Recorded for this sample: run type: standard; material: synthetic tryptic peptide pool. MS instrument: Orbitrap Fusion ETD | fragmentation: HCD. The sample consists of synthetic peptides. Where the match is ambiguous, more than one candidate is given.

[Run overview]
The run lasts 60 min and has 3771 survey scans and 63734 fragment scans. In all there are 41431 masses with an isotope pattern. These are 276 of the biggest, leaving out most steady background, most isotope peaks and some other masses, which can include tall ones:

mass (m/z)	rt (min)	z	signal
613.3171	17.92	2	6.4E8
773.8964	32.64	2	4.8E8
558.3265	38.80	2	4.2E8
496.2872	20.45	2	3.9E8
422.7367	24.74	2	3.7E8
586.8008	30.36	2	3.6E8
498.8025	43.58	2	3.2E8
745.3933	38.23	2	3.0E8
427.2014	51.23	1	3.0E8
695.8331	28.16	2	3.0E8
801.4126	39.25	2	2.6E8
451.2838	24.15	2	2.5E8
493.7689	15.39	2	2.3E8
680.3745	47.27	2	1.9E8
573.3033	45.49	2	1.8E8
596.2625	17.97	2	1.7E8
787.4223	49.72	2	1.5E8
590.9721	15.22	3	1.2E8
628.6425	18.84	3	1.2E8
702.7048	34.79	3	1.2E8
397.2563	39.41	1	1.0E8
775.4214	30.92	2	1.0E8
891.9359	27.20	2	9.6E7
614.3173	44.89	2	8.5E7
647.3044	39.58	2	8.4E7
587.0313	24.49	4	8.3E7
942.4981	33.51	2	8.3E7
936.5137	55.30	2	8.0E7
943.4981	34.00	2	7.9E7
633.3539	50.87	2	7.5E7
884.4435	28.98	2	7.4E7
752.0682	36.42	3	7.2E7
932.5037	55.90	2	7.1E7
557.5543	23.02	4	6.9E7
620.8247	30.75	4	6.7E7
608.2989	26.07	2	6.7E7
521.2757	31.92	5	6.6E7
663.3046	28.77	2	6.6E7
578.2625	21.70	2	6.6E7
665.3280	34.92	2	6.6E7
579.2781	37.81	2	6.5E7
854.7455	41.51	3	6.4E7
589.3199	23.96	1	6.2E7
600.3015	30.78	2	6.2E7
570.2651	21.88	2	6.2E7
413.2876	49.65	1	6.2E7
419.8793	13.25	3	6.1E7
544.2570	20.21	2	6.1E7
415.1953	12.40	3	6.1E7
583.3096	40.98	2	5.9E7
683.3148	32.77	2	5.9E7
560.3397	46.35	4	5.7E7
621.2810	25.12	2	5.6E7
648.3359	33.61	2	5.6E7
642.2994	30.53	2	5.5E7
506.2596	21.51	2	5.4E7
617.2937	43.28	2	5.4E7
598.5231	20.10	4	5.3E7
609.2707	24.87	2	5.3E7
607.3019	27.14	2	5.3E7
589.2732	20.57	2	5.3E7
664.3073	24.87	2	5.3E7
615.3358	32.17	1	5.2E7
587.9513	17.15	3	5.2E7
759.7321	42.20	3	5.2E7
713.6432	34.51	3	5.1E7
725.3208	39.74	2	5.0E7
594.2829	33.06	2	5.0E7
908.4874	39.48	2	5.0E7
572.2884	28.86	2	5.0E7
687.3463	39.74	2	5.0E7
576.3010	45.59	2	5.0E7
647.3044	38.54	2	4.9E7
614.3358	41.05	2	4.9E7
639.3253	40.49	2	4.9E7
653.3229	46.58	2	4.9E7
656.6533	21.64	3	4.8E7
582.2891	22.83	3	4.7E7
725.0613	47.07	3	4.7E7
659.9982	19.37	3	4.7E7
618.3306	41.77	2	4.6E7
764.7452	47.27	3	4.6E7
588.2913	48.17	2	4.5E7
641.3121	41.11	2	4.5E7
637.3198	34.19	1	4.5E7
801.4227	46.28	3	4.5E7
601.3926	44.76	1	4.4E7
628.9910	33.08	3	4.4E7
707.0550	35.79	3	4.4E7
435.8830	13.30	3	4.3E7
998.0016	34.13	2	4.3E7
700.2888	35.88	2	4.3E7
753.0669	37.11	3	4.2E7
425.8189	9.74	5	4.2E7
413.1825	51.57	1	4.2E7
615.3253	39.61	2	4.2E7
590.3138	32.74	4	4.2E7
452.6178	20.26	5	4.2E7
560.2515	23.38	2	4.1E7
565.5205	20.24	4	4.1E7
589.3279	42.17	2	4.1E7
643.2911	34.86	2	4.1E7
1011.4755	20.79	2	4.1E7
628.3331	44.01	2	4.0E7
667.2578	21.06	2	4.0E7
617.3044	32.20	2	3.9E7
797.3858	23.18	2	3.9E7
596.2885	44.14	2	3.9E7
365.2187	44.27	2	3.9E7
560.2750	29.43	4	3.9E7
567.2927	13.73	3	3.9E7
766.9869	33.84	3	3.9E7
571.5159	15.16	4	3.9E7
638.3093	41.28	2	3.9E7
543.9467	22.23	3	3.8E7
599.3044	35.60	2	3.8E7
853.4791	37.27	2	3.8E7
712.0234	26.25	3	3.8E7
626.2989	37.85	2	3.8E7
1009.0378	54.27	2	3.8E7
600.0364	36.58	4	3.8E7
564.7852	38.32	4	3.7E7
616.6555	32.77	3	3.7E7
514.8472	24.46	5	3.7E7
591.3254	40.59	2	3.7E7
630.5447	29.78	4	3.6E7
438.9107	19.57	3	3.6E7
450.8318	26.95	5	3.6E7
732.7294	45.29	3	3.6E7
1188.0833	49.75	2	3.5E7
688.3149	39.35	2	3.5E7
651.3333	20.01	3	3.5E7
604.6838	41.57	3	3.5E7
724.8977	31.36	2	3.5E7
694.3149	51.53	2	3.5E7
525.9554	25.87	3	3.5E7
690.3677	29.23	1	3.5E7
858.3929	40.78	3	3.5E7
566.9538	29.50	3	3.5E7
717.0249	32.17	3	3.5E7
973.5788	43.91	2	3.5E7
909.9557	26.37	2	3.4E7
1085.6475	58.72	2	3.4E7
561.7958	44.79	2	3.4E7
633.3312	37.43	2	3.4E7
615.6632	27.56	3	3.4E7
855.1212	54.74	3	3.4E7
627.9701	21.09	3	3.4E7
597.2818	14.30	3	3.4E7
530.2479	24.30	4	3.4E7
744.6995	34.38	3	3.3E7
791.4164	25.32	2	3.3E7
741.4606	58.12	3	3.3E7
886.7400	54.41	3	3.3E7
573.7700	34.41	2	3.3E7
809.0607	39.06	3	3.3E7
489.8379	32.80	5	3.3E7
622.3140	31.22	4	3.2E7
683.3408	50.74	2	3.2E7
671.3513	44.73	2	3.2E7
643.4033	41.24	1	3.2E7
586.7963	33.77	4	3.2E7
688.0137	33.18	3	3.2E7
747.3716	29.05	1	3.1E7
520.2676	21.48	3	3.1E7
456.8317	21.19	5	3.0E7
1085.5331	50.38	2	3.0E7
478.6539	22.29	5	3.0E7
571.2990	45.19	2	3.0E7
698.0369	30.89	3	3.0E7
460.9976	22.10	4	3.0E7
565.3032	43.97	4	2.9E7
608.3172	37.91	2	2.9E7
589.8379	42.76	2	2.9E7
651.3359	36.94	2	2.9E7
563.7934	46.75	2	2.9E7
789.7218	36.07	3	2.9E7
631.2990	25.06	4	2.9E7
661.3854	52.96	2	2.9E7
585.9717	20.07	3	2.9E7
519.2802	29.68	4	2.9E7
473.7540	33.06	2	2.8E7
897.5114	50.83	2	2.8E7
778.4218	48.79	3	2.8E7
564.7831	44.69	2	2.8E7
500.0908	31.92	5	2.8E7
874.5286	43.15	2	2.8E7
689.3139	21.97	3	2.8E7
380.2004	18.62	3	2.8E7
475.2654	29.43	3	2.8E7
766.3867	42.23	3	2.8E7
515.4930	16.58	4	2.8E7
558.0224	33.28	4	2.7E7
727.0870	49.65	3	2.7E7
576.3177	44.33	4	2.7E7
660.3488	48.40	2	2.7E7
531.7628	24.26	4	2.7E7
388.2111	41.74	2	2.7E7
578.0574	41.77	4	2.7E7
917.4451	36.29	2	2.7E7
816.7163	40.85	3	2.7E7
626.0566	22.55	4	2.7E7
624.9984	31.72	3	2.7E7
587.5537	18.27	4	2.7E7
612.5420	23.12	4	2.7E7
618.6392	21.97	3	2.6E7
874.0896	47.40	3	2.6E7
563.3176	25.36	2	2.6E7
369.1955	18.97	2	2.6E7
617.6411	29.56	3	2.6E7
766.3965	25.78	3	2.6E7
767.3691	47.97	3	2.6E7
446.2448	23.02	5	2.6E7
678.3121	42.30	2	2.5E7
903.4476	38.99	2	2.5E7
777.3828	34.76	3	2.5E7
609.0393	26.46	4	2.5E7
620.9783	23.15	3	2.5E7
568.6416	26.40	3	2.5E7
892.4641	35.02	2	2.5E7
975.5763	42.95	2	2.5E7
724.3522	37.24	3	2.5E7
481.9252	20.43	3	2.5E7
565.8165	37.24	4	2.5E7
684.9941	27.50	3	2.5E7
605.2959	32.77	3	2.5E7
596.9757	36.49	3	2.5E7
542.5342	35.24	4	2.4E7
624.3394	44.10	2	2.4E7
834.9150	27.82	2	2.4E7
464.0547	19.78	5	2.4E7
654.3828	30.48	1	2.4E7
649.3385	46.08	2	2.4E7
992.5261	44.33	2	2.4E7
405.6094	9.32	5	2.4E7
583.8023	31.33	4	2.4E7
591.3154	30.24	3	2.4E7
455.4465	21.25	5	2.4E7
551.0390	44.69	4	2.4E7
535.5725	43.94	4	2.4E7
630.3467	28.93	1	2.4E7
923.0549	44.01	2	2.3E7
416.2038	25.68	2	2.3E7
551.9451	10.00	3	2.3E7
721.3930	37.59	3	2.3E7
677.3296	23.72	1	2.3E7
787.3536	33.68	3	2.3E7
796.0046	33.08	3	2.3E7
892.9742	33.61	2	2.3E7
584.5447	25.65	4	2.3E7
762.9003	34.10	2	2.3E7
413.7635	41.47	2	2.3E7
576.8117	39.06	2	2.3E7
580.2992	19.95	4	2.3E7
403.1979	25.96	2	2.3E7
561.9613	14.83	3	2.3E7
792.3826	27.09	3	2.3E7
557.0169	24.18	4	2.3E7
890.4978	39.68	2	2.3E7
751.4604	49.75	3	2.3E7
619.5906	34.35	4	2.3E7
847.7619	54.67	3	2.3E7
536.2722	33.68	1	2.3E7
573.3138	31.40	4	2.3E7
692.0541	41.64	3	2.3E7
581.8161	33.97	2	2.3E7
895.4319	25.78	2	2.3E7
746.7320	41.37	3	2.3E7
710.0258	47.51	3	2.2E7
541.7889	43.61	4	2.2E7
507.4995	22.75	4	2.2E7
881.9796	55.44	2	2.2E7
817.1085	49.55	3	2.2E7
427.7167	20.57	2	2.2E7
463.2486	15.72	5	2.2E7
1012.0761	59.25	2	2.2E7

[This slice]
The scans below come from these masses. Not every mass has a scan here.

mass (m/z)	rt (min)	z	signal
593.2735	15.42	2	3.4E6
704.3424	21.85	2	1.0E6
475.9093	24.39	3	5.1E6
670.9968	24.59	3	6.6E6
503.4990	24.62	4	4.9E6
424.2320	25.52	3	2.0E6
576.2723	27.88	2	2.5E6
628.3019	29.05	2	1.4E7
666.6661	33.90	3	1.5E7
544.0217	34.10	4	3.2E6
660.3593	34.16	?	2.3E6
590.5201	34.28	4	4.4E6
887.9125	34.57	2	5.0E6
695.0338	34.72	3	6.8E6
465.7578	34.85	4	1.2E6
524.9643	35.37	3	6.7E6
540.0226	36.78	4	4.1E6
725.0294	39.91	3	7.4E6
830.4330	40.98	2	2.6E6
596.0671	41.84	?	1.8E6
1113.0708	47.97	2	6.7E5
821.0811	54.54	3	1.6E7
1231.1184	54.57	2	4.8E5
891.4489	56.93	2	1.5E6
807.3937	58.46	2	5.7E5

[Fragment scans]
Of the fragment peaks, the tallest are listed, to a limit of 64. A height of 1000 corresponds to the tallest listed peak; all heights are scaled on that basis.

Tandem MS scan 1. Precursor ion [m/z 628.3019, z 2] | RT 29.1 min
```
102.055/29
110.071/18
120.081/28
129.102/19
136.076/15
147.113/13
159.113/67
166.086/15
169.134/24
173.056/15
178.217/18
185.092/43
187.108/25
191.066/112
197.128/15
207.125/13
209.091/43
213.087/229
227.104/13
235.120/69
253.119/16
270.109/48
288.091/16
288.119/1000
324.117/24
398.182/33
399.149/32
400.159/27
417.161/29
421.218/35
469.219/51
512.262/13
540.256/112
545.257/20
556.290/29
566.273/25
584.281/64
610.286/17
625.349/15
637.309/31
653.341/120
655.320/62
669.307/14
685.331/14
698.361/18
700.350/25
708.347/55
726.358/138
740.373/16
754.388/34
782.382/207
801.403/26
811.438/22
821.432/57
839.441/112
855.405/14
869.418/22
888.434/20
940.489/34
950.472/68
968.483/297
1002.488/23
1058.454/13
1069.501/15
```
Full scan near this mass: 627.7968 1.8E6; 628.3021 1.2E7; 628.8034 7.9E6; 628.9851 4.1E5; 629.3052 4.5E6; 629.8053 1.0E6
Likeliest peptide: SVPHYAAIEPDG
P(correct): 99%
Fragment annotation: immonium E (102.055); immonium H (110.071); immonium Y (136.076); a2 (159.113); int VP-CO (169.134); y2-H2O (173.056); int PD-CO (185.092); b2 (187.108); y2 (191.066); int VP (197.128); int PH-CO (207.125); int EP-H2O (209.091); int PD (213.087); int EP (227.104); int PH (235.120); y3-H2O (270.109); y3 (288.119); int PHY (398.182); y4-H2O (399.149); y4 (417.161); b4 (421.218); int PHYA (469.219); int PHYAA (540.256); a5 (556.290); b5-H2O (566.273); b5 (584.281); b6-H2O (637.309); int PHYAAI (653.341); b6 (655.320); a7 (698.361); b7-H2O (708.347); b7 (726.358); a8 (811.438); b8-H2O (821.432); b8 (839.441); a9 (940.489); b9-H2O (950.472); b9 (968.483); y10 (1069.501)

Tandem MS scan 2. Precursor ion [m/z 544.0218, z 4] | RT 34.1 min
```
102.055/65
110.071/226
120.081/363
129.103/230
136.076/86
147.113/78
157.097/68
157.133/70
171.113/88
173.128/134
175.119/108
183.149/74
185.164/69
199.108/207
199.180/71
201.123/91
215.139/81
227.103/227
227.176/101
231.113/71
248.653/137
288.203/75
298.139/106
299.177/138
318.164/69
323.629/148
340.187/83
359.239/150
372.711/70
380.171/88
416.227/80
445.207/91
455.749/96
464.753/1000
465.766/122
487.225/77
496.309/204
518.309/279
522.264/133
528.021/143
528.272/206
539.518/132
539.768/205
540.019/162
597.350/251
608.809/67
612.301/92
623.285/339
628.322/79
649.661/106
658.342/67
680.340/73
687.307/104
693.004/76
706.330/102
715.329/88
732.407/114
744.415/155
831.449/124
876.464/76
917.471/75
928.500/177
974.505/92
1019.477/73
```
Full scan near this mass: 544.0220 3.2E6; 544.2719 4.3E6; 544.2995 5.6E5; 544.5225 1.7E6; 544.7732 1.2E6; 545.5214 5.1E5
Likeliest peptide: PELM[Oxidation]AEKDSLDPSFTHALR
P(correct): 99%
Fragment annotation: immonium E (102.055); immonium H (110.071); immonium F (120.081); int SL-CO (173.128); y1 (175.119); a2 (199.108); int SL (201.123); b2 (227.103); y4(2+) (248.653); y2 (288.203); y5(2+) (299.177); b3 (340.187); y3 (359.239); y6(2+) (372.711); y7(2+) (416.227); y8-H2O(2+) (455.749); y8(2+) (464.753); b4 (487.225); y9(2+) (522.264); precursor-CH4SO(4+) (528.021); precursor-CH4SO(4+) iso1 (528.272); precursor-H2O(4+) (539.518); precursor-NH3(4+) (539.768); precursor-NH3(4+) iso1 (540.019); y5 (597.350); b11(2+) (623.285); y17(3+) (649.661); b6 (687.307); b13-H2O(2+) (706.330); b13(2+) (715.329); y6 (744.415); y7 (831.449); y8 (928.500)

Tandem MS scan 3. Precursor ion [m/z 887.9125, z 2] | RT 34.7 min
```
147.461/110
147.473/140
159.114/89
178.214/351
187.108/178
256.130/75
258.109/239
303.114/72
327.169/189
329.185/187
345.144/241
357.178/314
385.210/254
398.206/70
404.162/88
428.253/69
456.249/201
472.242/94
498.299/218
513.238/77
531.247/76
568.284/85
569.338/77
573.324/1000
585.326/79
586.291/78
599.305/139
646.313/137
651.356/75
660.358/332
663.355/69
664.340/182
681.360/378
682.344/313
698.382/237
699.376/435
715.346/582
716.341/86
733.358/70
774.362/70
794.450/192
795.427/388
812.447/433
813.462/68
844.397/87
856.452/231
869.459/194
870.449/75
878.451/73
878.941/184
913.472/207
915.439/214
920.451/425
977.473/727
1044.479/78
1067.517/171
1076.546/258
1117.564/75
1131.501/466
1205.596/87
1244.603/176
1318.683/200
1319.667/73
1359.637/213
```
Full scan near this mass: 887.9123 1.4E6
Likeliest peptide: SVSAADLSEAEPTLTHM[Oxidation]
P(correct): 95%
Fragment annotation: a2 (159.114); b2 (187.108); b3-H2O (256.130); int AAD (258.109); y2 (303.114); b4-H2O (327.169); int VSAA (329.185); int SAAD (345.144); b5-H2O (398.206); y3 (404.162); b6-H2O (513.238); b6 (531.247); y6-CH4SO (651.356); y6 (715.346); y6 iso1 (716.341); y7 (844.397); precursor-H2O(2+) (878.941); y8 (915.439); y9 (1044.479); y10-CH4SO (1067.517); y10 (1131.501); y11 (1244.603); y12 (1359.637)

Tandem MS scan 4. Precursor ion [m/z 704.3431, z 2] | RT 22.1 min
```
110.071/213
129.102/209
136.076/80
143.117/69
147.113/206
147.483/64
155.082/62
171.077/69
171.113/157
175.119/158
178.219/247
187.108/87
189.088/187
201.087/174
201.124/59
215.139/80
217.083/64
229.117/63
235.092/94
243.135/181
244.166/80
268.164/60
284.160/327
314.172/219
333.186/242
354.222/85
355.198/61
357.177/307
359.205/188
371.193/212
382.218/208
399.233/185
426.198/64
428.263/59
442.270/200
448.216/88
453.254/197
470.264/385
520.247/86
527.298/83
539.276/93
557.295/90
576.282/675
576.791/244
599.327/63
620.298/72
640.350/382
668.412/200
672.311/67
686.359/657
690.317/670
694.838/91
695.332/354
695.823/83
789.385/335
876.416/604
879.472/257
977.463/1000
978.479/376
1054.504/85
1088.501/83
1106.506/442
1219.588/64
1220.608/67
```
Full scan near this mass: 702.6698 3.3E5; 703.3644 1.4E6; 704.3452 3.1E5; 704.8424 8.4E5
Likeliest peptide: STLETSVNQDTGR
P(correct): 99%
Fragment annotation: b2-H2O (171.077); y1 (175.119); int SV (187.108); b2 (189.088); int TL (215.139); int DT (217.083); int LE (243.135); b3-H2O (284.160); y3 (333.186); y4 (448.216); y6-H2O (672.311); y6 (690.317); precursor-H2O(2+) (695.332); precursor-NH3(2+) (695.823); y7 (789.385); y8 (876.416); y9 (977.463); y9 iso1 (978.479); y10-H2O (1088.501); y10 (1106.506); y11 (1219.588); y11 iso1 (1220.608)

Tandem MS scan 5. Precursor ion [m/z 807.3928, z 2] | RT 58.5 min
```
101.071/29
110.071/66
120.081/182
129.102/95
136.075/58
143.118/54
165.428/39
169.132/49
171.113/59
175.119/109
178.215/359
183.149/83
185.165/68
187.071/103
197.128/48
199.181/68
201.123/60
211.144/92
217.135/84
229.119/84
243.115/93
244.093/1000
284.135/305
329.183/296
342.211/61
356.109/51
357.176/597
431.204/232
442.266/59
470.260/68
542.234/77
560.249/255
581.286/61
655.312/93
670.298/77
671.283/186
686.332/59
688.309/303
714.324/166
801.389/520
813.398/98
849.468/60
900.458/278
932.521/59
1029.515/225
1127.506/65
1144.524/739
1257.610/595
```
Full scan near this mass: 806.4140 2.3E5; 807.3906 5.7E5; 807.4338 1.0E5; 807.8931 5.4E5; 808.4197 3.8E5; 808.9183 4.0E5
Likeliest peptide: DAGLLDEVIQEFHQ
P(correct): 99%
Fragment annotation: immonium Q (101.071); immonium H (110.071); immonium F (120.081); int GL-CO (143.118); int GL (171.113); b2 (187.071); int LD-CO (201.123); int LD (229.119); b3 (244.093); y2 (284.135); a4 (329.183); b4 (357.176); y3 (431.204); a5 (442.266); b5 (470.260); y4-H2O (542.234); y4 (560.249); y5-H2O (670.298); y5-NH3 (671.283); a7 (686.332); y5 (688.309); b7 (714.324); y6 (801.389); b8 (813.398); y7 (900.458); y9-NH3 (1127.506); y9 (1144.524); y10 (1257.610)

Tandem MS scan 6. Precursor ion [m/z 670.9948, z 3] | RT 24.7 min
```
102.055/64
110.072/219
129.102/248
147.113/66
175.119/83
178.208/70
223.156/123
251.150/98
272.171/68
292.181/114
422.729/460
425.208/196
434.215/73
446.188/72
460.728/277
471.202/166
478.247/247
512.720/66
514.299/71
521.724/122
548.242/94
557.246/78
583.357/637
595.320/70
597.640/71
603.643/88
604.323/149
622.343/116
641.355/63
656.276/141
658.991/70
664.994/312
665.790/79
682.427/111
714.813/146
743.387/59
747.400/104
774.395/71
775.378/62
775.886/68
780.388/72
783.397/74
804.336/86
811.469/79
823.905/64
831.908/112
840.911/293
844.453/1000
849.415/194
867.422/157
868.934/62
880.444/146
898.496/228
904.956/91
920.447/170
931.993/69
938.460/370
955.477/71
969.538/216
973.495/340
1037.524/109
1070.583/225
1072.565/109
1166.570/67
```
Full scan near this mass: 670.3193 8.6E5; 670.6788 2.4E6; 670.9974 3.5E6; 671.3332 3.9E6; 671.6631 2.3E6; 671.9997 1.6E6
Likeliest peptide: SDKDGDSVHTASEVPLTPR
P(correct): 99%
Fragment annotation: immonium E (102.055); immonium H (110.072); y1 (175.119); y2 (272.171); y5(2+) (292.181); int SVHT (425.208); b4 (446.188); b9(2+) (471.202); b10-H2O(2+) (512.720); b10(2+) (521.724); b11-H2O(2+) (548.242); b11(2+) (557.246); y5 (583.357); y11-H2O(2+) (595.320); y17(3+) (603.643); y11(2+) (604.323); b13-H2O(2+) (656.276); precursor-H2O(3+) (664.994); y6 (682.427); b14(2+) (714.813); y15-H2O(2+) (774.395); y15(2+) (783.397); b8 (804.336); y7 (811.469); y16-H2O(2+) (831.908); y16(2+) (840.911); y8 (898.496); y17(2+) (904.956); y9 (969.538); y10 (1070.583)

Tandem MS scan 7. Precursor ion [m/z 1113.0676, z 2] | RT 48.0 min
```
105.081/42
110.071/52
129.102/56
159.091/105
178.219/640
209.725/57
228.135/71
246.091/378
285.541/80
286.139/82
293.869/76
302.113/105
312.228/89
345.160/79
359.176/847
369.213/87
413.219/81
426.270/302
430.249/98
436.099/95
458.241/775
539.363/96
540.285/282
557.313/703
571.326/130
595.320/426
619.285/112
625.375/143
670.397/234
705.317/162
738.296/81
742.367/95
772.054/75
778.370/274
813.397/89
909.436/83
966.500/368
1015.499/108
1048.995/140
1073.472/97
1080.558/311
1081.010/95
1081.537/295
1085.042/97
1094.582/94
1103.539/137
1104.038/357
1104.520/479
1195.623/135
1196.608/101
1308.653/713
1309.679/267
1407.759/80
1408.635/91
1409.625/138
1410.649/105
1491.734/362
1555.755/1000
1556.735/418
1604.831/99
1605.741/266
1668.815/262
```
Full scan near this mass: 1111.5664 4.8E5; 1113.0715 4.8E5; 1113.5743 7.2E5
Likeliest peptide: MNLVVIPDSLQTTAM[Oxidation]PQTLH
P(correct): 90%
Fragment annotation: immonium H (110.071); int NL (228.135); b2 (246.091); int LVV (312.228); b3 (359.176); int NLVV (426.270); a4 (430.249); b4 (458.241); b5-NH3 (540.285); b5 (557.313); y5 (595.320); b6 (670.397); y6 (742.367); y14(2+) (778.370); y7 (813.397); y9 (1015.499); precursor-H2O(2+) (1104.038); y14-CH4SO (1491.734); y14 (1555.755); y14 iso1 (1556.735); y15-CH4SO (1604.831); y15 (1668.815)

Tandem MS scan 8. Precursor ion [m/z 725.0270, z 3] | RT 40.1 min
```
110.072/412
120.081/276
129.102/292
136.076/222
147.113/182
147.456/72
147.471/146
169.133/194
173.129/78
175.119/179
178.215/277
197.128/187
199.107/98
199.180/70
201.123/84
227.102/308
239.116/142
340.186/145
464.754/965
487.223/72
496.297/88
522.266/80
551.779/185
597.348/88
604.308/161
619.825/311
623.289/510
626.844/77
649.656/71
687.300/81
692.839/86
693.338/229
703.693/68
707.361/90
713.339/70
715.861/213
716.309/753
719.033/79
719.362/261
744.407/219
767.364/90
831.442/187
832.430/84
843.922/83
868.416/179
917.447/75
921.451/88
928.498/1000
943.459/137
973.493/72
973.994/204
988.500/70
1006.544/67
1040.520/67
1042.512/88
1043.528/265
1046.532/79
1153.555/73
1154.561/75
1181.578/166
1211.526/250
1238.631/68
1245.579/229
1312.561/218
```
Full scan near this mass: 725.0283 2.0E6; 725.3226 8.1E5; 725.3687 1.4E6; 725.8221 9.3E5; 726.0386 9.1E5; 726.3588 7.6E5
The same neutral mass as scan 2, at another charge, but 6 min later. Recurring here: that scan's y1, y5, y6, y7, y8, y8(2+), y9(2+) and y17(3+).
Likeliest peptide: PELM[Oxidation]AEKDSLDPSFTHALR
P(correct): 99%
Fragment annotation: immonium H (110.072); immonium F (120.081); int SL-CO (173.129); y1 (175.119); a2 (199.107); int SL (201.123); b2 (227.102); int TH (239.116); b3 (340.186); y8(2+) (464.754); b4 (487.223); y4 (496.297); y9(2+) (522.266); y5 (597.348); b11(2+) (623.289); y17(3+) (649.656); b6 (687.300); precursor-CH4SO(3+) (703.693); precursor-H2O(3+) (719.033); precursor-NH3(3+) (719.362); y6 (744.407); y7 (831.442); y15(2+) (843.922); y16(2+) (917.447); y8 (928.498); y17(2+) (973.994); y9 (1043.528); b11-CH4SO (1181.578); b11 (1245.579)

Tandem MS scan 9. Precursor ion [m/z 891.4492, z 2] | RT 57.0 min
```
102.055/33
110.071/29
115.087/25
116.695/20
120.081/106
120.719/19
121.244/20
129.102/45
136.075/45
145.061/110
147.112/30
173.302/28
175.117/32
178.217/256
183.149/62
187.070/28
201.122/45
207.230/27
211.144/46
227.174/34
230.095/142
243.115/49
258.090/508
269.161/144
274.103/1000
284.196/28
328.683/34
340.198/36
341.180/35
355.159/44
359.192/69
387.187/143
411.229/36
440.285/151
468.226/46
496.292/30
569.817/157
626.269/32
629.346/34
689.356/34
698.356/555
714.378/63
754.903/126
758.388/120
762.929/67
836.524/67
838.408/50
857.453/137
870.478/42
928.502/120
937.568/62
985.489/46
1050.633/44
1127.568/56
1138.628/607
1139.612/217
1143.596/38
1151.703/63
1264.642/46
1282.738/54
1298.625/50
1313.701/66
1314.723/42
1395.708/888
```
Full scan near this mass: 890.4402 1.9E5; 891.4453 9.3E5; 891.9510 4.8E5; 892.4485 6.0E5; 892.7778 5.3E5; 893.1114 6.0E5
Likeliest peptide: SGEIPC[Carbamidomethyl]PLAVEAFAAHL
P(correct): 99%
Fragment annotation: immonium E (102.055); immonium H (110.071); immonium F (120.081); b2 (145.061); int IP-CO (183.149); int GE (187.070); int IP (211.144); int PC[Carbamidomethyl]-CO (230.095); int PC[Carbamidomethyl] (258.090); y2 (269.161); b3 (274.103); int LAV (284.196); y3 (340.198); a4 (359.192); b4 (387.187); int IPC[Carbamidomethyl]P (468.226); y11(2+) (569.817); y6 (629.346); y13-H2O(2+) (689.356); y13(2+) (698.356); y14(2+) (754.903); y7 (758.388); y8 (857.453); y11 (1138.628); y11 iso1 (1139.612); y13 (1395.708)

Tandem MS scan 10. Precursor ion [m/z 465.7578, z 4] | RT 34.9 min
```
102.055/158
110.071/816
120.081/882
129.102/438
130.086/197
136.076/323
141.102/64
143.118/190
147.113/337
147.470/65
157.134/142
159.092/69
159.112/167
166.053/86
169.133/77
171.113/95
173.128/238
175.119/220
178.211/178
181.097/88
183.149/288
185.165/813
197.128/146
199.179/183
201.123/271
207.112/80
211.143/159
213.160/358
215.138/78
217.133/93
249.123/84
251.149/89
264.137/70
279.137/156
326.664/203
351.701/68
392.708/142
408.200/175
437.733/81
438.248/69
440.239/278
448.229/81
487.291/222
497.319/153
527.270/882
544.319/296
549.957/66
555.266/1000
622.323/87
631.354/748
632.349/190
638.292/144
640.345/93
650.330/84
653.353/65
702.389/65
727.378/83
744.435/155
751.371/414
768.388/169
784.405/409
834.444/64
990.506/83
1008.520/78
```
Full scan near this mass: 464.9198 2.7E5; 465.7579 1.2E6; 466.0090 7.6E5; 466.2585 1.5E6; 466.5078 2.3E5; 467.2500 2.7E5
Likeliest peptide: LVLGGDHSLAIGSISGHAR
P(correct): 90%
Fragment annotation: immonium H (110.071); y1 (175.119); a2 (185.165); b2 (213.160); y5(2+) (264.137); y8(2+) (392.708); y4 (440.239); y5 (527.270); y17(3+) (549.957); y6 (640.345); y13(2+) (653.353); y7 (727.378); y8 (784.405); b18-H2O(2+) (834.444)

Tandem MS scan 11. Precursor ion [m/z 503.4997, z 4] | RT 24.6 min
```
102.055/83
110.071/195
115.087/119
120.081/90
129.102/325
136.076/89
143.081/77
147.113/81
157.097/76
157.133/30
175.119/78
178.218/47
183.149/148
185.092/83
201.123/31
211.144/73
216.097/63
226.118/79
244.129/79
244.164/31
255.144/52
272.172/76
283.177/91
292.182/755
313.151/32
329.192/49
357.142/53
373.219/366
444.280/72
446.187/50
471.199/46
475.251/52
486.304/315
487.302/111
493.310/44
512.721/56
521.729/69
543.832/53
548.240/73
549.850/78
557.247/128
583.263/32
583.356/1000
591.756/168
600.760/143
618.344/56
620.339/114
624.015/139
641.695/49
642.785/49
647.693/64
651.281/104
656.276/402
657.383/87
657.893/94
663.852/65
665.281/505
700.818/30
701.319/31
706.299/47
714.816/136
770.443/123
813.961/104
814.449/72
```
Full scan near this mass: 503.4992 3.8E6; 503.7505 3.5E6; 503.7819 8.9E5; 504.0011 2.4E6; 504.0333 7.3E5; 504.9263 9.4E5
The same neutral mass as scan 6, in a different charge state and at about the same time. Recurring here: that scan's b9(2+), b10(2+), b11(2+), b14(2+), y1, y2, y5 and y5(2+).
Likeliest peptide: SDKDGDSVHTASEVPLTPR
P(correct): 99%
Fragment annotation: immonium E (102.055); immonium H (110.071); y1 (175.119); int PL-CO (183.149); int PL (211.144); int DK (244.129); y2-NH3 (255.144); y2 (272.172); y5-H2O(2+) (283.177); y5(2+) (292.182); b3-H2O (313.151); y3 (373.219); b4 (446.187); b9(2+) (471.199); y4 (486.304); y4 iso1 (487.302); b10-H2O(2+) (512.721); b10(2+) (521.729); b11-H2O(2+) (548.240); b11(2+) (557.247); y5 (583.356); b12-H2O(2+) (591.756); b12(2+) (600.760); b13-H2O(2+) (656.276); b13(2+) (665.281); b14-NH3(2+) (706.299); b14(2+) (714.816)

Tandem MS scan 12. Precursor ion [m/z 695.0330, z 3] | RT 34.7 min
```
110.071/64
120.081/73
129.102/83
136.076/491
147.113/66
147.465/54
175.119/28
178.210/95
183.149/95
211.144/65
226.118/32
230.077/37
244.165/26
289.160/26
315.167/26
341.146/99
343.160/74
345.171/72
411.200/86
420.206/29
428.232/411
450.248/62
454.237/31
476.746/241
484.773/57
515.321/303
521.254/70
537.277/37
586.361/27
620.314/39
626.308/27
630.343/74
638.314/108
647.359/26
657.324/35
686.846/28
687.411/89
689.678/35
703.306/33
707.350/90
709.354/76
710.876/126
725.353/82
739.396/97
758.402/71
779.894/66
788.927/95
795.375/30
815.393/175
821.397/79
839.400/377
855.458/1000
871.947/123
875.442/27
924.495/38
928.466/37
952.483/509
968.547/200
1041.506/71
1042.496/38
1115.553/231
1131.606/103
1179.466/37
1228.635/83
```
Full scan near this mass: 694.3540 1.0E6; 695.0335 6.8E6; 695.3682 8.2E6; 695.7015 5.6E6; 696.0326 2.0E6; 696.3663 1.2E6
Likeliest peptide: HAQISTSNLYLPQDPTVAK
P(correct): 99%
Fragment annotation: immonium H (110.071); y1-H2O (129.102); immonium Y (136.076); y1 (147.113); int LP-CO (183.149); int LP (211.144); int PQ (226.118); int SNL (315.167); int PQD (341.146); b8-H2O(2+) (411.200); b8(2+) (420.206); y8(2+) (428.232); b4 (450.248); int LPQD (454.237); b9(2+) (476.746); y9(2+) (484.773); y5 (515.321); b5 (537.277); b6-H2O (620.314); y6 (630.343); b6 (638.314); b7-H2O (707.350); b7 (725.353); y7 (758.402); b8-H2O (821.397); b8 (839.400); y8 (855.458); b16-NH3(2+) (875.442); a9 (924.495); b9 (952.483); y9 (968.547); b10 (1115.553); y10 (1131.606); b11 (1228.635)

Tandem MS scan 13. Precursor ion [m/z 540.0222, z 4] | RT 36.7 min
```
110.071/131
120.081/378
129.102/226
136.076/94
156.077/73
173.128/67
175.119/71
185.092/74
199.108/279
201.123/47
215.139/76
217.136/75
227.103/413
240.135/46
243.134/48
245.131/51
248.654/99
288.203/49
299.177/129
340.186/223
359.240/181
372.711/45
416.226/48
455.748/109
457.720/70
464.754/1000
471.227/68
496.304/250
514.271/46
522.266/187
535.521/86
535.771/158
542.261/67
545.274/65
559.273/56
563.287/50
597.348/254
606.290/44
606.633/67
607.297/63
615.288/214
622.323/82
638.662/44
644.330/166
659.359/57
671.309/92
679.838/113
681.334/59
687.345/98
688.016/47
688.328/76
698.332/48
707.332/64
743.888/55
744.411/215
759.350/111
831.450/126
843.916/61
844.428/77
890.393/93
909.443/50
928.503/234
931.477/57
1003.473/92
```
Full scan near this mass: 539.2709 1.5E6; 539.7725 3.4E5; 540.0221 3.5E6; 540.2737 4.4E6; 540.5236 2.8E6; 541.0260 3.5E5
Compared with scan 2, this peptide measures about 16.00 Da lighter. Shared peaks include that scan's y5(2+), y6, y6(2+), y7, y7(2+), y8, y8(2+) and y9(2+). Shifted by that mass, divided by the ion's charge: scan 2's b4 to 471.227, b6 to 671.309, b11(2+) to 615.288, b13(2+) to 707.332, y17(3+) to 644.330.
Likeliest peptide: PELMAEKDSLDPSFTHALR
P(correct): 99%
Fragment annotation: immonium H (110.071); immonium F (120.081); int SL-CO (173.128); y1 (175.119); int PS (185.092); a2 (199.108); int SL (201.123); int EL-CO (215.139); int LM-CO (217.136); b2 (227.103); int EL (243.134); int LM (245.131); y4(2+) (248.654); y2 (288.203); y5(2+) (299.177); b3 (340.186); y3 (359.240); y6(2+) (372.711); y7(2+) (416.226); y8-H2O(2+) (455.748); b8(2+) (457.720); y8(2+) (464.754); b4 (471.227); y4 (496.304); a5 (514.271); y9(2+) (522.266); precursor-H2O(4+) (535.521); precursor-NH3(4+) (535.771); b5 (542.261); y5 (597.348); b11-H2O(2+) (606.290); y16(3+) (606.633); b11(2+) (615.288); y11(2+) (622.323); y17(3+) (644.330); b6 (671.309); y12(2+) (679.838); y18(3+) (687.345); b13-H2O(2+) (698.332); b13(2+) (707.332); y13(2+) (743.888); y6 (744.411); y7 (831.450); y15(2+) (843.916); y15(2+) iso1 (844.428); y16(2+) (909.443); y8 (928.503)

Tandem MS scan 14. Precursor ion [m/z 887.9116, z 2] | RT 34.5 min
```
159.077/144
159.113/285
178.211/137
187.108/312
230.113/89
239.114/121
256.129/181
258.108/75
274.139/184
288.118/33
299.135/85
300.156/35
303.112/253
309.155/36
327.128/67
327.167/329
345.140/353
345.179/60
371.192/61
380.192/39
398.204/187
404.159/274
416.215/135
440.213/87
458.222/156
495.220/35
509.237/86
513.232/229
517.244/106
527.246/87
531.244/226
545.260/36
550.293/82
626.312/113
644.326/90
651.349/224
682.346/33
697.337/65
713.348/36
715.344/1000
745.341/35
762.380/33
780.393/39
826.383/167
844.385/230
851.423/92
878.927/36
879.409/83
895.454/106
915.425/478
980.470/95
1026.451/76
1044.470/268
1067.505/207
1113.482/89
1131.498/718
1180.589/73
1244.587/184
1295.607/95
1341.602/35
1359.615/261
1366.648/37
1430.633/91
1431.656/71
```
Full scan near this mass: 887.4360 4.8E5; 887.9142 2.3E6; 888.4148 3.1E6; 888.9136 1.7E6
Same precursor as scan 3 and at about the same time. Recurring here: scan 3's y3, y6, y7, y8, y9, y10, y11 and y12.
Likeliest peptide: SVSAADLSEAEPTLTHM[Oxidation]
P(correct): 99%
Fragment annotation: int SA (159.077); a2 (159.113); b2 (187.108); int SAA (230.113); y2-CH4SO (239.114); b3-H2O (256.129); int AAD (258.108); b3 (274.139); int SEA (288.118); int ADL (300.156); y2 (303.112); b4-H2O (327.167); int SAAD (345.140); b4 (345.179); int AADL (371.192); b5-H2O (398.204); y3 (404.159); b5 (416.215); y8(2+) (458.222); b6-H2O (513.232); y4 (517.244); b6 (531.244); int PTLTH (550.293); b7-H2O (626.312); b7 (644.326); y6-CH4SO (651.349); y6-H2O (697.337); b8-H2O (713.348); y6 (715.344); y7-CH4SO (780.393); y7-H2O (826.383); y7 (844.385); y8-CH4SO (851.423); precursor-NH3(2+) (879.409); y8 (915.425); y9-CH4SO (980.470); y9-H2O (1026.451); y9 (1044.470); y10-CH4SO (1067.505); y10-H2O (1113.482); y10 (1131.498); y11-CH4SO (1180.589); y11 (1244.587); y12-CH4SO (1295.607); y12-H2O (1341.602); y12 (1359.615); y13-CH4SO (1366.648); y13 (1430.633); y13 iso1 (1431.656)

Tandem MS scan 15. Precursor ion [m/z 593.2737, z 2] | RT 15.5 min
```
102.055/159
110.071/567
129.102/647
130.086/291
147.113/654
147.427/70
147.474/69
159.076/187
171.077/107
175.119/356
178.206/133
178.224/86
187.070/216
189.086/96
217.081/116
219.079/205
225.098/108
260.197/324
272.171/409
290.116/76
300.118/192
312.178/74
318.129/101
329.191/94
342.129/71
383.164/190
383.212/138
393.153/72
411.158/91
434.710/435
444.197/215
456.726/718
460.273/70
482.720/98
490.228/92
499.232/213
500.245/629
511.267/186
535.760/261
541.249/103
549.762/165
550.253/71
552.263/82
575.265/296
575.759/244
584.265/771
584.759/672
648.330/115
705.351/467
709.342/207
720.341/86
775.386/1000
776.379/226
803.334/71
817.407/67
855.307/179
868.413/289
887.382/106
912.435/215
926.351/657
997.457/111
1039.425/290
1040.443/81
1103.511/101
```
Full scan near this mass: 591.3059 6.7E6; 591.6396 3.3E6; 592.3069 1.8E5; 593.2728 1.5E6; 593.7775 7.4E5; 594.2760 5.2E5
Likeliest peptide: STEYGHQAHR
P(correct): 99%
Fragment annotation: immonium E (102.055); immonium H (110.071); b2-H2O (171.077); y1 (175.119); b2 (189.086); b3-H2O (300.118); y2 (312.178); b3 (318.129); y3 (383.212); y7(2+) (434.710); y8-H2O(2+) (490.228); y8(2+) (499.232); y4 (511.267); y9-NH3(2+) (541.249); y9(2+) (549.762); precursor-H2O(2+) (584.265); precursor-NH3(2+) (584.759); y5 (648.330); y6 (705.351); b7 (803.334); y7 (868.413); y8 (997.457)

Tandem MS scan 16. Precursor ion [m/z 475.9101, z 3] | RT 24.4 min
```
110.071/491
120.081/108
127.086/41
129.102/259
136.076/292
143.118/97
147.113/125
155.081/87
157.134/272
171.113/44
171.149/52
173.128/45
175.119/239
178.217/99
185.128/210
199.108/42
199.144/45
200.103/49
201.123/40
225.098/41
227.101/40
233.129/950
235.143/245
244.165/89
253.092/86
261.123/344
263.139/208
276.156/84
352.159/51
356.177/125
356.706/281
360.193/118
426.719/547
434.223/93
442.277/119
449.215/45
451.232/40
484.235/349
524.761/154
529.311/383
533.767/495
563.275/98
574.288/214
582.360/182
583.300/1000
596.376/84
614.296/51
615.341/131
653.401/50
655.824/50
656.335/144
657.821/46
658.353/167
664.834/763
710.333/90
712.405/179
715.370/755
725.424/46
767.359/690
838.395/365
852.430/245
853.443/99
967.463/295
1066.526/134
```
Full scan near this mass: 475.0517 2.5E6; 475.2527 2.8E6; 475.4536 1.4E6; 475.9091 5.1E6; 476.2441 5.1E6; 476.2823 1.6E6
Likeliest peptide: PYVVDHGESGPLR
P(correct): 99%
Fragment annotation: immonium H (110.071); int GP-CO (127.086); immonium Y (136.076); int GP (155.081); int VV-CO (171.149); y1 (175.119); int VV (199.144); int DH-CO (225.098); a2 (233.129); int YV-CO (235.143); int DH (253.092); b2 (261.123); int YV (263.139); int VDH (352.159); b6(2+) (356.177); b3 (360.193); y8(2+) (426.719); y4 (442.277); b8(2+) (449.215); int VVDH (451.232); y9(2+) (484.235); y10-H2O(2+) (524.761); y5 (529.311); y10(2+) (533.767); b5 (574.288); y11(2+) (583.300); y12-H2O(2+) (655.824); y6 (658.353); y12(2+) (664.834); y7 (715.370); y8 (852.430); y8 iso1 (853.443); y9 (967.463); y10 (1066.526)

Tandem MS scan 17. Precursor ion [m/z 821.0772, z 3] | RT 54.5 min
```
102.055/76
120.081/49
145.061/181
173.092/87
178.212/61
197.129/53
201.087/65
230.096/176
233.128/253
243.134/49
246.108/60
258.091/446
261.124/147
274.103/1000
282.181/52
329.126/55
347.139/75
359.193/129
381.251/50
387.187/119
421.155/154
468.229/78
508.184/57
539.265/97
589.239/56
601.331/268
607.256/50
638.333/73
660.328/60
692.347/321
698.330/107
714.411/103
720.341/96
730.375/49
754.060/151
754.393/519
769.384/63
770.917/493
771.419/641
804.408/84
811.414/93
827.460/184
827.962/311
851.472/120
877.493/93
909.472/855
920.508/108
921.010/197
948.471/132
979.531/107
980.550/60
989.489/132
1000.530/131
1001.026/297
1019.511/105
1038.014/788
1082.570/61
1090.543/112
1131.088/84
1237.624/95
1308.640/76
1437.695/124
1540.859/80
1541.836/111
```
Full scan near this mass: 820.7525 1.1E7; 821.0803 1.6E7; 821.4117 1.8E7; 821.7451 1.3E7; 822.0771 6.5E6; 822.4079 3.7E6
Relative to scan 9, this peptide measures about 679.33 Da heavier. The peaks in common include that scan's b2, b3 and b4. Moved by the same mass, divided by the ion's charge: that scan's y2 to 948.471 (y7 here), y3 to 1019.511 (y8 here), y7 to 1437.695 (y12 here), y11(2+) to 909.472 (y16(2+) here), y13(2+) to 1038.014 (y18(2+) here).
Likeliest peptide: SGEIPC[Carbamidomethyl]PLAVEAFAAHLSYIC[Carbamidomethyl]R
P(correct): 90%
Fragment annotation: immonium E (102.055); immonium F (120.081); b2 (145.061); a3 (246.108); b3 (274.103); int PLA (282.181); a4 (359.193); int PLAV (381.251); b4 (387.187); int IPC[Carbamidomethyl]P (468.229); int PC[Carbamidomethyl]PLA (539.265); int PC[Carbamidomethyl]PLAV (638.333); y5 (698.330); y14(2+) (804.408); y6 (811.414); y16(2+) (909.472); y7 (948.471); y17(2+) (989.489); y8 (1019.511); y18(2+) (1038.014); y9 (1090.543); y10 (1237.624); y12 (1437.695)

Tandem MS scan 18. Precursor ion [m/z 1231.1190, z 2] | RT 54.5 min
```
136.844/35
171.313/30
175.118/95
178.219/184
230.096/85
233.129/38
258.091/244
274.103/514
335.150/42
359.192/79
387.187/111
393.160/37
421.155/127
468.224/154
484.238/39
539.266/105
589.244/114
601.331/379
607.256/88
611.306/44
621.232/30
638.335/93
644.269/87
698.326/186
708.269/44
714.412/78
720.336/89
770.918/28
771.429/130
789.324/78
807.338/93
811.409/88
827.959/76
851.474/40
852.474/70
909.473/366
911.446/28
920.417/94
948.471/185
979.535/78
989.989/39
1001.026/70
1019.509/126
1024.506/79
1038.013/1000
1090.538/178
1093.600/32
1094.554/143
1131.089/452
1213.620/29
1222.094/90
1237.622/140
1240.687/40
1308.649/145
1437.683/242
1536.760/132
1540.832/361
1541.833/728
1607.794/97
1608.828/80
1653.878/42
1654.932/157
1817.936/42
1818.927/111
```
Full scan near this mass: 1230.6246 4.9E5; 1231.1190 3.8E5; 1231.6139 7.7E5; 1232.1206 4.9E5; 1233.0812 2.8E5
Same neutral mass as scan 17, at another charge and at about the same time. The peaks in common include that scan's y6, y7, y8, y9, y10, y12, y16(2+) and y18(2+).
Likeliest peptide: SGEIPC[Carbamidomethyl]PLAVEAFAAHLSYIC[Carbamidomethyl]R
P(correct): 90%
Fragment annotation: y1 (175.118); int PC[Carbamidomethyl]-CO (230.096); int PC[Carbamidomethyl] (258.091); b3 (274.103); y2 (335.150); a4 (359.192); b4 (387.187); int IPC[Carbamidomethyl]P (468.224); b5 (484.238); int PC[Carbamidomethyl]PLA (539.266); int PC[Carbamidomethyl]PLAV (638.335); b6 (644.269); y5 (698.326); y6 (811.409); y16(2+) (909.473); y7 (948.471); y8 (1019.509); b10 (1024.506); y18(2+) (1038.013); y9 (1090.538); y19(2+) (1094.554); precursor-H2O(2+) (1222.094); y10 (1237.622); y11 (1308.649); y12 (1437.683); y13 (1536.760); y14 (1607.794); y16 (1817.936)

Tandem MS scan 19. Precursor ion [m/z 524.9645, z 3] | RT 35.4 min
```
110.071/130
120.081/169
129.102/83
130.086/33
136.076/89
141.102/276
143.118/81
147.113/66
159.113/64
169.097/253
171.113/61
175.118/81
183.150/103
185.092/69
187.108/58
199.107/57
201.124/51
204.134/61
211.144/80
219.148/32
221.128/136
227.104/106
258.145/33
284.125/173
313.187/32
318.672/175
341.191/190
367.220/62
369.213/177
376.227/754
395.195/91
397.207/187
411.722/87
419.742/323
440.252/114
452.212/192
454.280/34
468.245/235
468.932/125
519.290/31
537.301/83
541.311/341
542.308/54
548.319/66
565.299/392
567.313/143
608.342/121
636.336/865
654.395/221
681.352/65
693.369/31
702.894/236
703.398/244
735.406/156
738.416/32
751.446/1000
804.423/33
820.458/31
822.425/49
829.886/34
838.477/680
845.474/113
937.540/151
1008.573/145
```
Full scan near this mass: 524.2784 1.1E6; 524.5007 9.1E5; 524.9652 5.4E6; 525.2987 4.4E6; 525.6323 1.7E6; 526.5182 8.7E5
Likeliest peptide: PAPEGIAVSPLSLHGK
P(correct): 99%
Fragment annotation: immonium H (110.071); y1-H2O (129.102); y1-NH3 (130.086); a2 (141.102); int GI-CO (143.118); y1 (147.113); b2 (169.097); int GI (171.113); int PL-CO (183.150); int SP (185.092); y2-NH3 (187.108); int PE-CO (199.107); int LS (201.124); y2 (204.134); int PL (211.144); int PE (227.104); int AVS (258.145); int PEG (284.125); y3 (341.191); y7-H2O(2+) (367.220); y7(2+) (376.227); b4 (395.195); int PEGI (397.207); y8(2+) (419.742); b5 (452.212); y4 (454.280); int PEGIA (468.245); y14(3+) (468.932); precursor-NH3(3+) (519.290); a6 (537.301); y5 (541.311); y5 iso1 (542.308); int PLSLH (548.319); b6 (565.299); int PEGIAV (567.313); a7 (608.342); b7 (636.336); y6 (654.395); y14(2+) (702.894); y14(2+) iso1 (703.398); b8 (735.406); y15(2+) (738.416); y7 (751.446); b9-H2O (804.423); y8-H2O (820.458); b9 (822.425); y8 (838.477); y9 (937.540); y10 (1008.573)

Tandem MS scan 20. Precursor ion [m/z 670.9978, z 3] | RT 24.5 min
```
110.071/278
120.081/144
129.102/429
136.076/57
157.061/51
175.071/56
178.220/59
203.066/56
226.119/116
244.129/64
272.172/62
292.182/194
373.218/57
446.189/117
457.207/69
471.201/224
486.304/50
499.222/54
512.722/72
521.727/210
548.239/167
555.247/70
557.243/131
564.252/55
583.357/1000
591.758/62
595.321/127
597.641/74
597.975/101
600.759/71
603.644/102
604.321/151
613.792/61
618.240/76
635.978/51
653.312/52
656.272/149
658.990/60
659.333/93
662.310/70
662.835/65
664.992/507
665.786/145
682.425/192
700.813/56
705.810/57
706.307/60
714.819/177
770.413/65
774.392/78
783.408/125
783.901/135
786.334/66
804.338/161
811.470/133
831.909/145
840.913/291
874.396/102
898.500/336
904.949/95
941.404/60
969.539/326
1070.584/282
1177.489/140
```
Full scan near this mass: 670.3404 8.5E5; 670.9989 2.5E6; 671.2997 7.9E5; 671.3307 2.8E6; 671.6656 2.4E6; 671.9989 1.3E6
Same neutral mass as scan 11, at another charge and at about the same time. Shared peaks include scan 11's b11(2+), b12(2+), b14(2+), y2, y3, y4, y5 and y5(2+).
Likeliest peptide: SDKDGDSVHTASEVPLTPR
P(correct): 99%
Fragment annotation: immonium H (110.071); a2 (175.071); b2 (203.066); int DK (244.129); y2 (272.172); y5(2+) (292.182); y3 (373.218); b4 (446.189); b9(2+) (471.201); y4 (486.304); b10-H2O(2+) (512.722); b10(2+) (521.727); b11-H2O(2+) (548.239); b11(2+) (557.243); y5 (583.357); b12-H2O(2+) (591.758); y11-H2O(2+) (595.321); b12(2+) (600.759); y17(3+) (603.644); y11(2+) (604.321); b6 (618.240); b13-H2O(2+) (656.272); precursor-H2O(3+) (664.992); y6 (682.425); b14-H2O(2+) (705.810); b14-NH3(2+) (706.307); b14(2+) (714.819); y15-H2O(2+) (774.392); y15(2+) (783.408); y15(2+) iso1 (783.901); b8-H2O (786.334); b8 (804.338); y7 (811.470); y16-H2O(2+) (831.909); y16(2+) (840.913); y8 (898.500); y17(2+) (904.949); b9 (941.404); y9 (969.539); y10 (1070.584)

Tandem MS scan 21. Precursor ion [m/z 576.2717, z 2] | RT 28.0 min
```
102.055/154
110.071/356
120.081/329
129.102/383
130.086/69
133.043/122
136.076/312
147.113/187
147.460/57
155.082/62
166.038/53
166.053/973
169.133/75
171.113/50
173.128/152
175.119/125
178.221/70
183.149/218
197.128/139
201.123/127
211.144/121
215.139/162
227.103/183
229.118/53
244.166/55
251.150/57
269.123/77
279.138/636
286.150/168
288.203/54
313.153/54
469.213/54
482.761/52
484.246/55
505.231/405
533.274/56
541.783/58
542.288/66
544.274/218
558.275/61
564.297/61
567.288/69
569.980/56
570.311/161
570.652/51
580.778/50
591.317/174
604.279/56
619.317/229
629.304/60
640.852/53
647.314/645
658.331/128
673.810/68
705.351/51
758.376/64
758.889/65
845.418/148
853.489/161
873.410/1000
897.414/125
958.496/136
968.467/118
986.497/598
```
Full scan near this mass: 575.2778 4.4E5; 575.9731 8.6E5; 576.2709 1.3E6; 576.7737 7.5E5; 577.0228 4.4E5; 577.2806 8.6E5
Likeliest peptide: ERPTYPELM[Oxidation]
P(correct): 90%
Fragment annotation: a1 (102.055); immonium Y (136.076); y1 (166.053); y2-CH4SO (215.139); int PE (227.103); b2-NH3 (269.123); y2 (279.138); b2 (286.150); b4 (484.246); y4 (505.231); precursor-CH4SO(2+) (544.274); a5 (619.317); b5-H2O (629.304); b5 (647.314); y6-CH4SO (705.351); a7 (845.418); b7 (873.410); a8 (958.496); b8 (986.497)

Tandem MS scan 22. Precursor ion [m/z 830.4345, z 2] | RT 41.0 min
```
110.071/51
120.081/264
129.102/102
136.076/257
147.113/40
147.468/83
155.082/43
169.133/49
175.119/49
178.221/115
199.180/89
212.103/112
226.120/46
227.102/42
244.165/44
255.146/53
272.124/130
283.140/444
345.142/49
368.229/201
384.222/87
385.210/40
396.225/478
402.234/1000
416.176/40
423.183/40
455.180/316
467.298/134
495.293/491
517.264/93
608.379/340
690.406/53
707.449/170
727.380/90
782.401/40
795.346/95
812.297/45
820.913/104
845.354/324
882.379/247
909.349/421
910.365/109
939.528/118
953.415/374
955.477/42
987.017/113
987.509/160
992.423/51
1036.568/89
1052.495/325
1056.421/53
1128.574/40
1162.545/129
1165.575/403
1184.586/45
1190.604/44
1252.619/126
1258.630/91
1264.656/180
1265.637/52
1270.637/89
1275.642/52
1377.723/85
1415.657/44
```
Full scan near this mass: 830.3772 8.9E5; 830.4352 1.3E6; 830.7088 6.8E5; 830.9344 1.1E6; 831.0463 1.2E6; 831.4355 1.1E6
Likeliest peptide: PGGALVLVASYDDPGTK
P(correct): 99%
Fragment annotation: y1-H2O (129.102); immonium Y (136.076); y1 (147.113); b2 (155.082); b3 (212.103); a4 (255.146); b4 (283.140); a5 (368.229); y4-H2O (384.222); y4-NH3 (385.210); b5 (396.225); y4 (402.234); a6 (467.298); b6 (495.293); y5 (517.264); b7 (608.379); b8 (707.449); y7 (795.346); y8 (882.379); y9 (953.415); y10 (1052.495); y11 (1165.575); b13 (1258.630); y12 (1264.656); y13 (1377.723)

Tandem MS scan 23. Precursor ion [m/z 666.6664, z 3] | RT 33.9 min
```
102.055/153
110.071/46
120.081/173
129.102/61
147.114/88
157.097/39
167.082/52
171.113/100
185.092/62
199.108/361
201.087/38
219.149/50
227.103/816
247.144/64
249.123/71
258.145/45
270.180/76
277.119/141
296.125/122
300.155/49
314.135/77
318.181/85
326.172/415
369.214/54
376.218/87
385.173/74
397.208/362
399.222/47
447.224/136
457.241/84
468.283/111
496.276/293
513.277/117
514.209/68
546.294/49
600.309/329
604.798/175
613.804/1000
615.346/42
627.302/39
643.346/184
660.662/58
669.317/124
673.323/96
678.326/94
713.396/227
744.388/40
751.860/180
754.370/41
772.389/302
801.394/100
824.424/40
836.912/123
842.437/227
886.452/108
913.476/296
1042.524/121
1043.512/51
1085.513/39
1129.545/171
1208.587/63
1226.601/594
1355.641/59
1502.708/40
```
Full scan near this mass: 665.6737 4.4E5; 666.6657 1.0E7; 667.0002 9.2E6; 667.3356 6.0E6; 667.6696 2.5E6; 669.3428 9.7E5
Likeliest peptide: PEVAVFEPSEAEISHTQK
P(correct): 99%
Fragment annotation: immonium E (102.055); immonium H (110.071); immonium F (120.081); y1-H2O (129.102); y1 (147.114); int PS-CO (157.097); int PS-H2O (167.082); int VA (171.113); int PS (185.092); a2 (199.108); int EA (201.087); int VF-CO (219.149); b2 (227.103); int VF (247.144); int FE-CO (249.123); y2-NH3 (258.145); int VAV (270.180); int FE (277.119); int EPS-H2O (296.125); int EVA (300.155); int EPS (314.135); int AVF (318.181); b3 (326.172); a4 (369.214); y3 (376.218); int PSEA (385.173); b4 (397.208); int EVAV (399.222); int AVFE (447.224); y8(2+) (457.241); a5 (468.283); b5 (496.276); y4 (513.277); int PSEAE (514.209); y5 (600.309); y11-H2O(2+) (604.798); y11(2+) (613.804); a6 (615.346); int PSEAEI (627.302); b6 (643.346); precursor-H2O(3+) (660.662); y12-H2O(2+) (669.317); y12(2+) (678.326); y6 (713.396); a7 (744.388); y13(2+) (751.860); b7-H2O (754.370); b7 (772.389); y14(2+) (801.394); y7-H2O (824.424); y15(2+) (836.912); y7 (842.437); y16(2+) (886.452); y8 (913.476); y9 (1042.524); y9 iso1 (1043.512); b10 (1085.513); y10 (1129.545); y11-H2O (1208.587); y11 (1226.601); y12 (1355.641); y13 (1502.708)

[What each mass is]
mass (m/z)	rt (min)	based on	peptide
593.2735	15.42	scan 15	STEYGHQAHR
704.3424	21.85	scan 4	STLETSVNQDTGR
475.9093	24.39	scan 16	PYVVDHGESGPLR
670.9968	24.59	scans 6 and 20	SDKDGDSVHTASEVPLTPR
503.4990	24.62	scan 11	SDKDGDSVHTASEVPLTPR
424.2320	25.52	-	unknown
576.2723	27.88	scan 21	ERPTYPELM[Oxidation]
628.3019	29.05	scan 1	SVPHYAAIEPDG
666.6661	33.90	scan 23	PEVAVFEPSEAEISHTQK
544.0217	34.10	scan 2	PELM[Oxidation]AEKDSLDPSFTHALR
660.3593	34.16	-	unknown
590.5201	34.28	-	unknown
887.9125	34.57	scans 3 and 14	SVSAADLSEAEPTLTHM[Oxidation]
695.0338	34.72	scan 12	HAQISTSNLYLPQDPTVAK
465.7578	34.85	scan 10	LVLGGDHSLAIGSISGHAR
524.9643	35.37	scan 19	PAPEGIAVSPLSLHGK
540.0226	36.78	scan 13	PELMAEKDSLDPSFTHALR
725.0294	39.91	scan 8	PELM[Oxidation]AEKDSLDPSFTHALR
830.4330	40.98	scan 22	PGGALVLVASYDDPGTK
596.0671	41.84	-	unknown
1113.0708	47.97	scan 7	MNLVVIPDSLQTTAM[Oxidation]PQTLH
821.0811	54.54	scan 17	SGEIPC[Carbamidomethyl]PLAVEAFAAHLSYIC[Carbamidomethyl]R
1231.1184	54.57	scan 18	SGEIPC[Carbamidomethyl]PLAVEAFAAHLSYIC[Carbamidomethyl]R
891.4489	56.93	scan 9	SGEIPC[Carbamidomethyl]PLAVEAFAAHL
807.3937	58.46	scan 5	DAGLLDEVIQEFHQ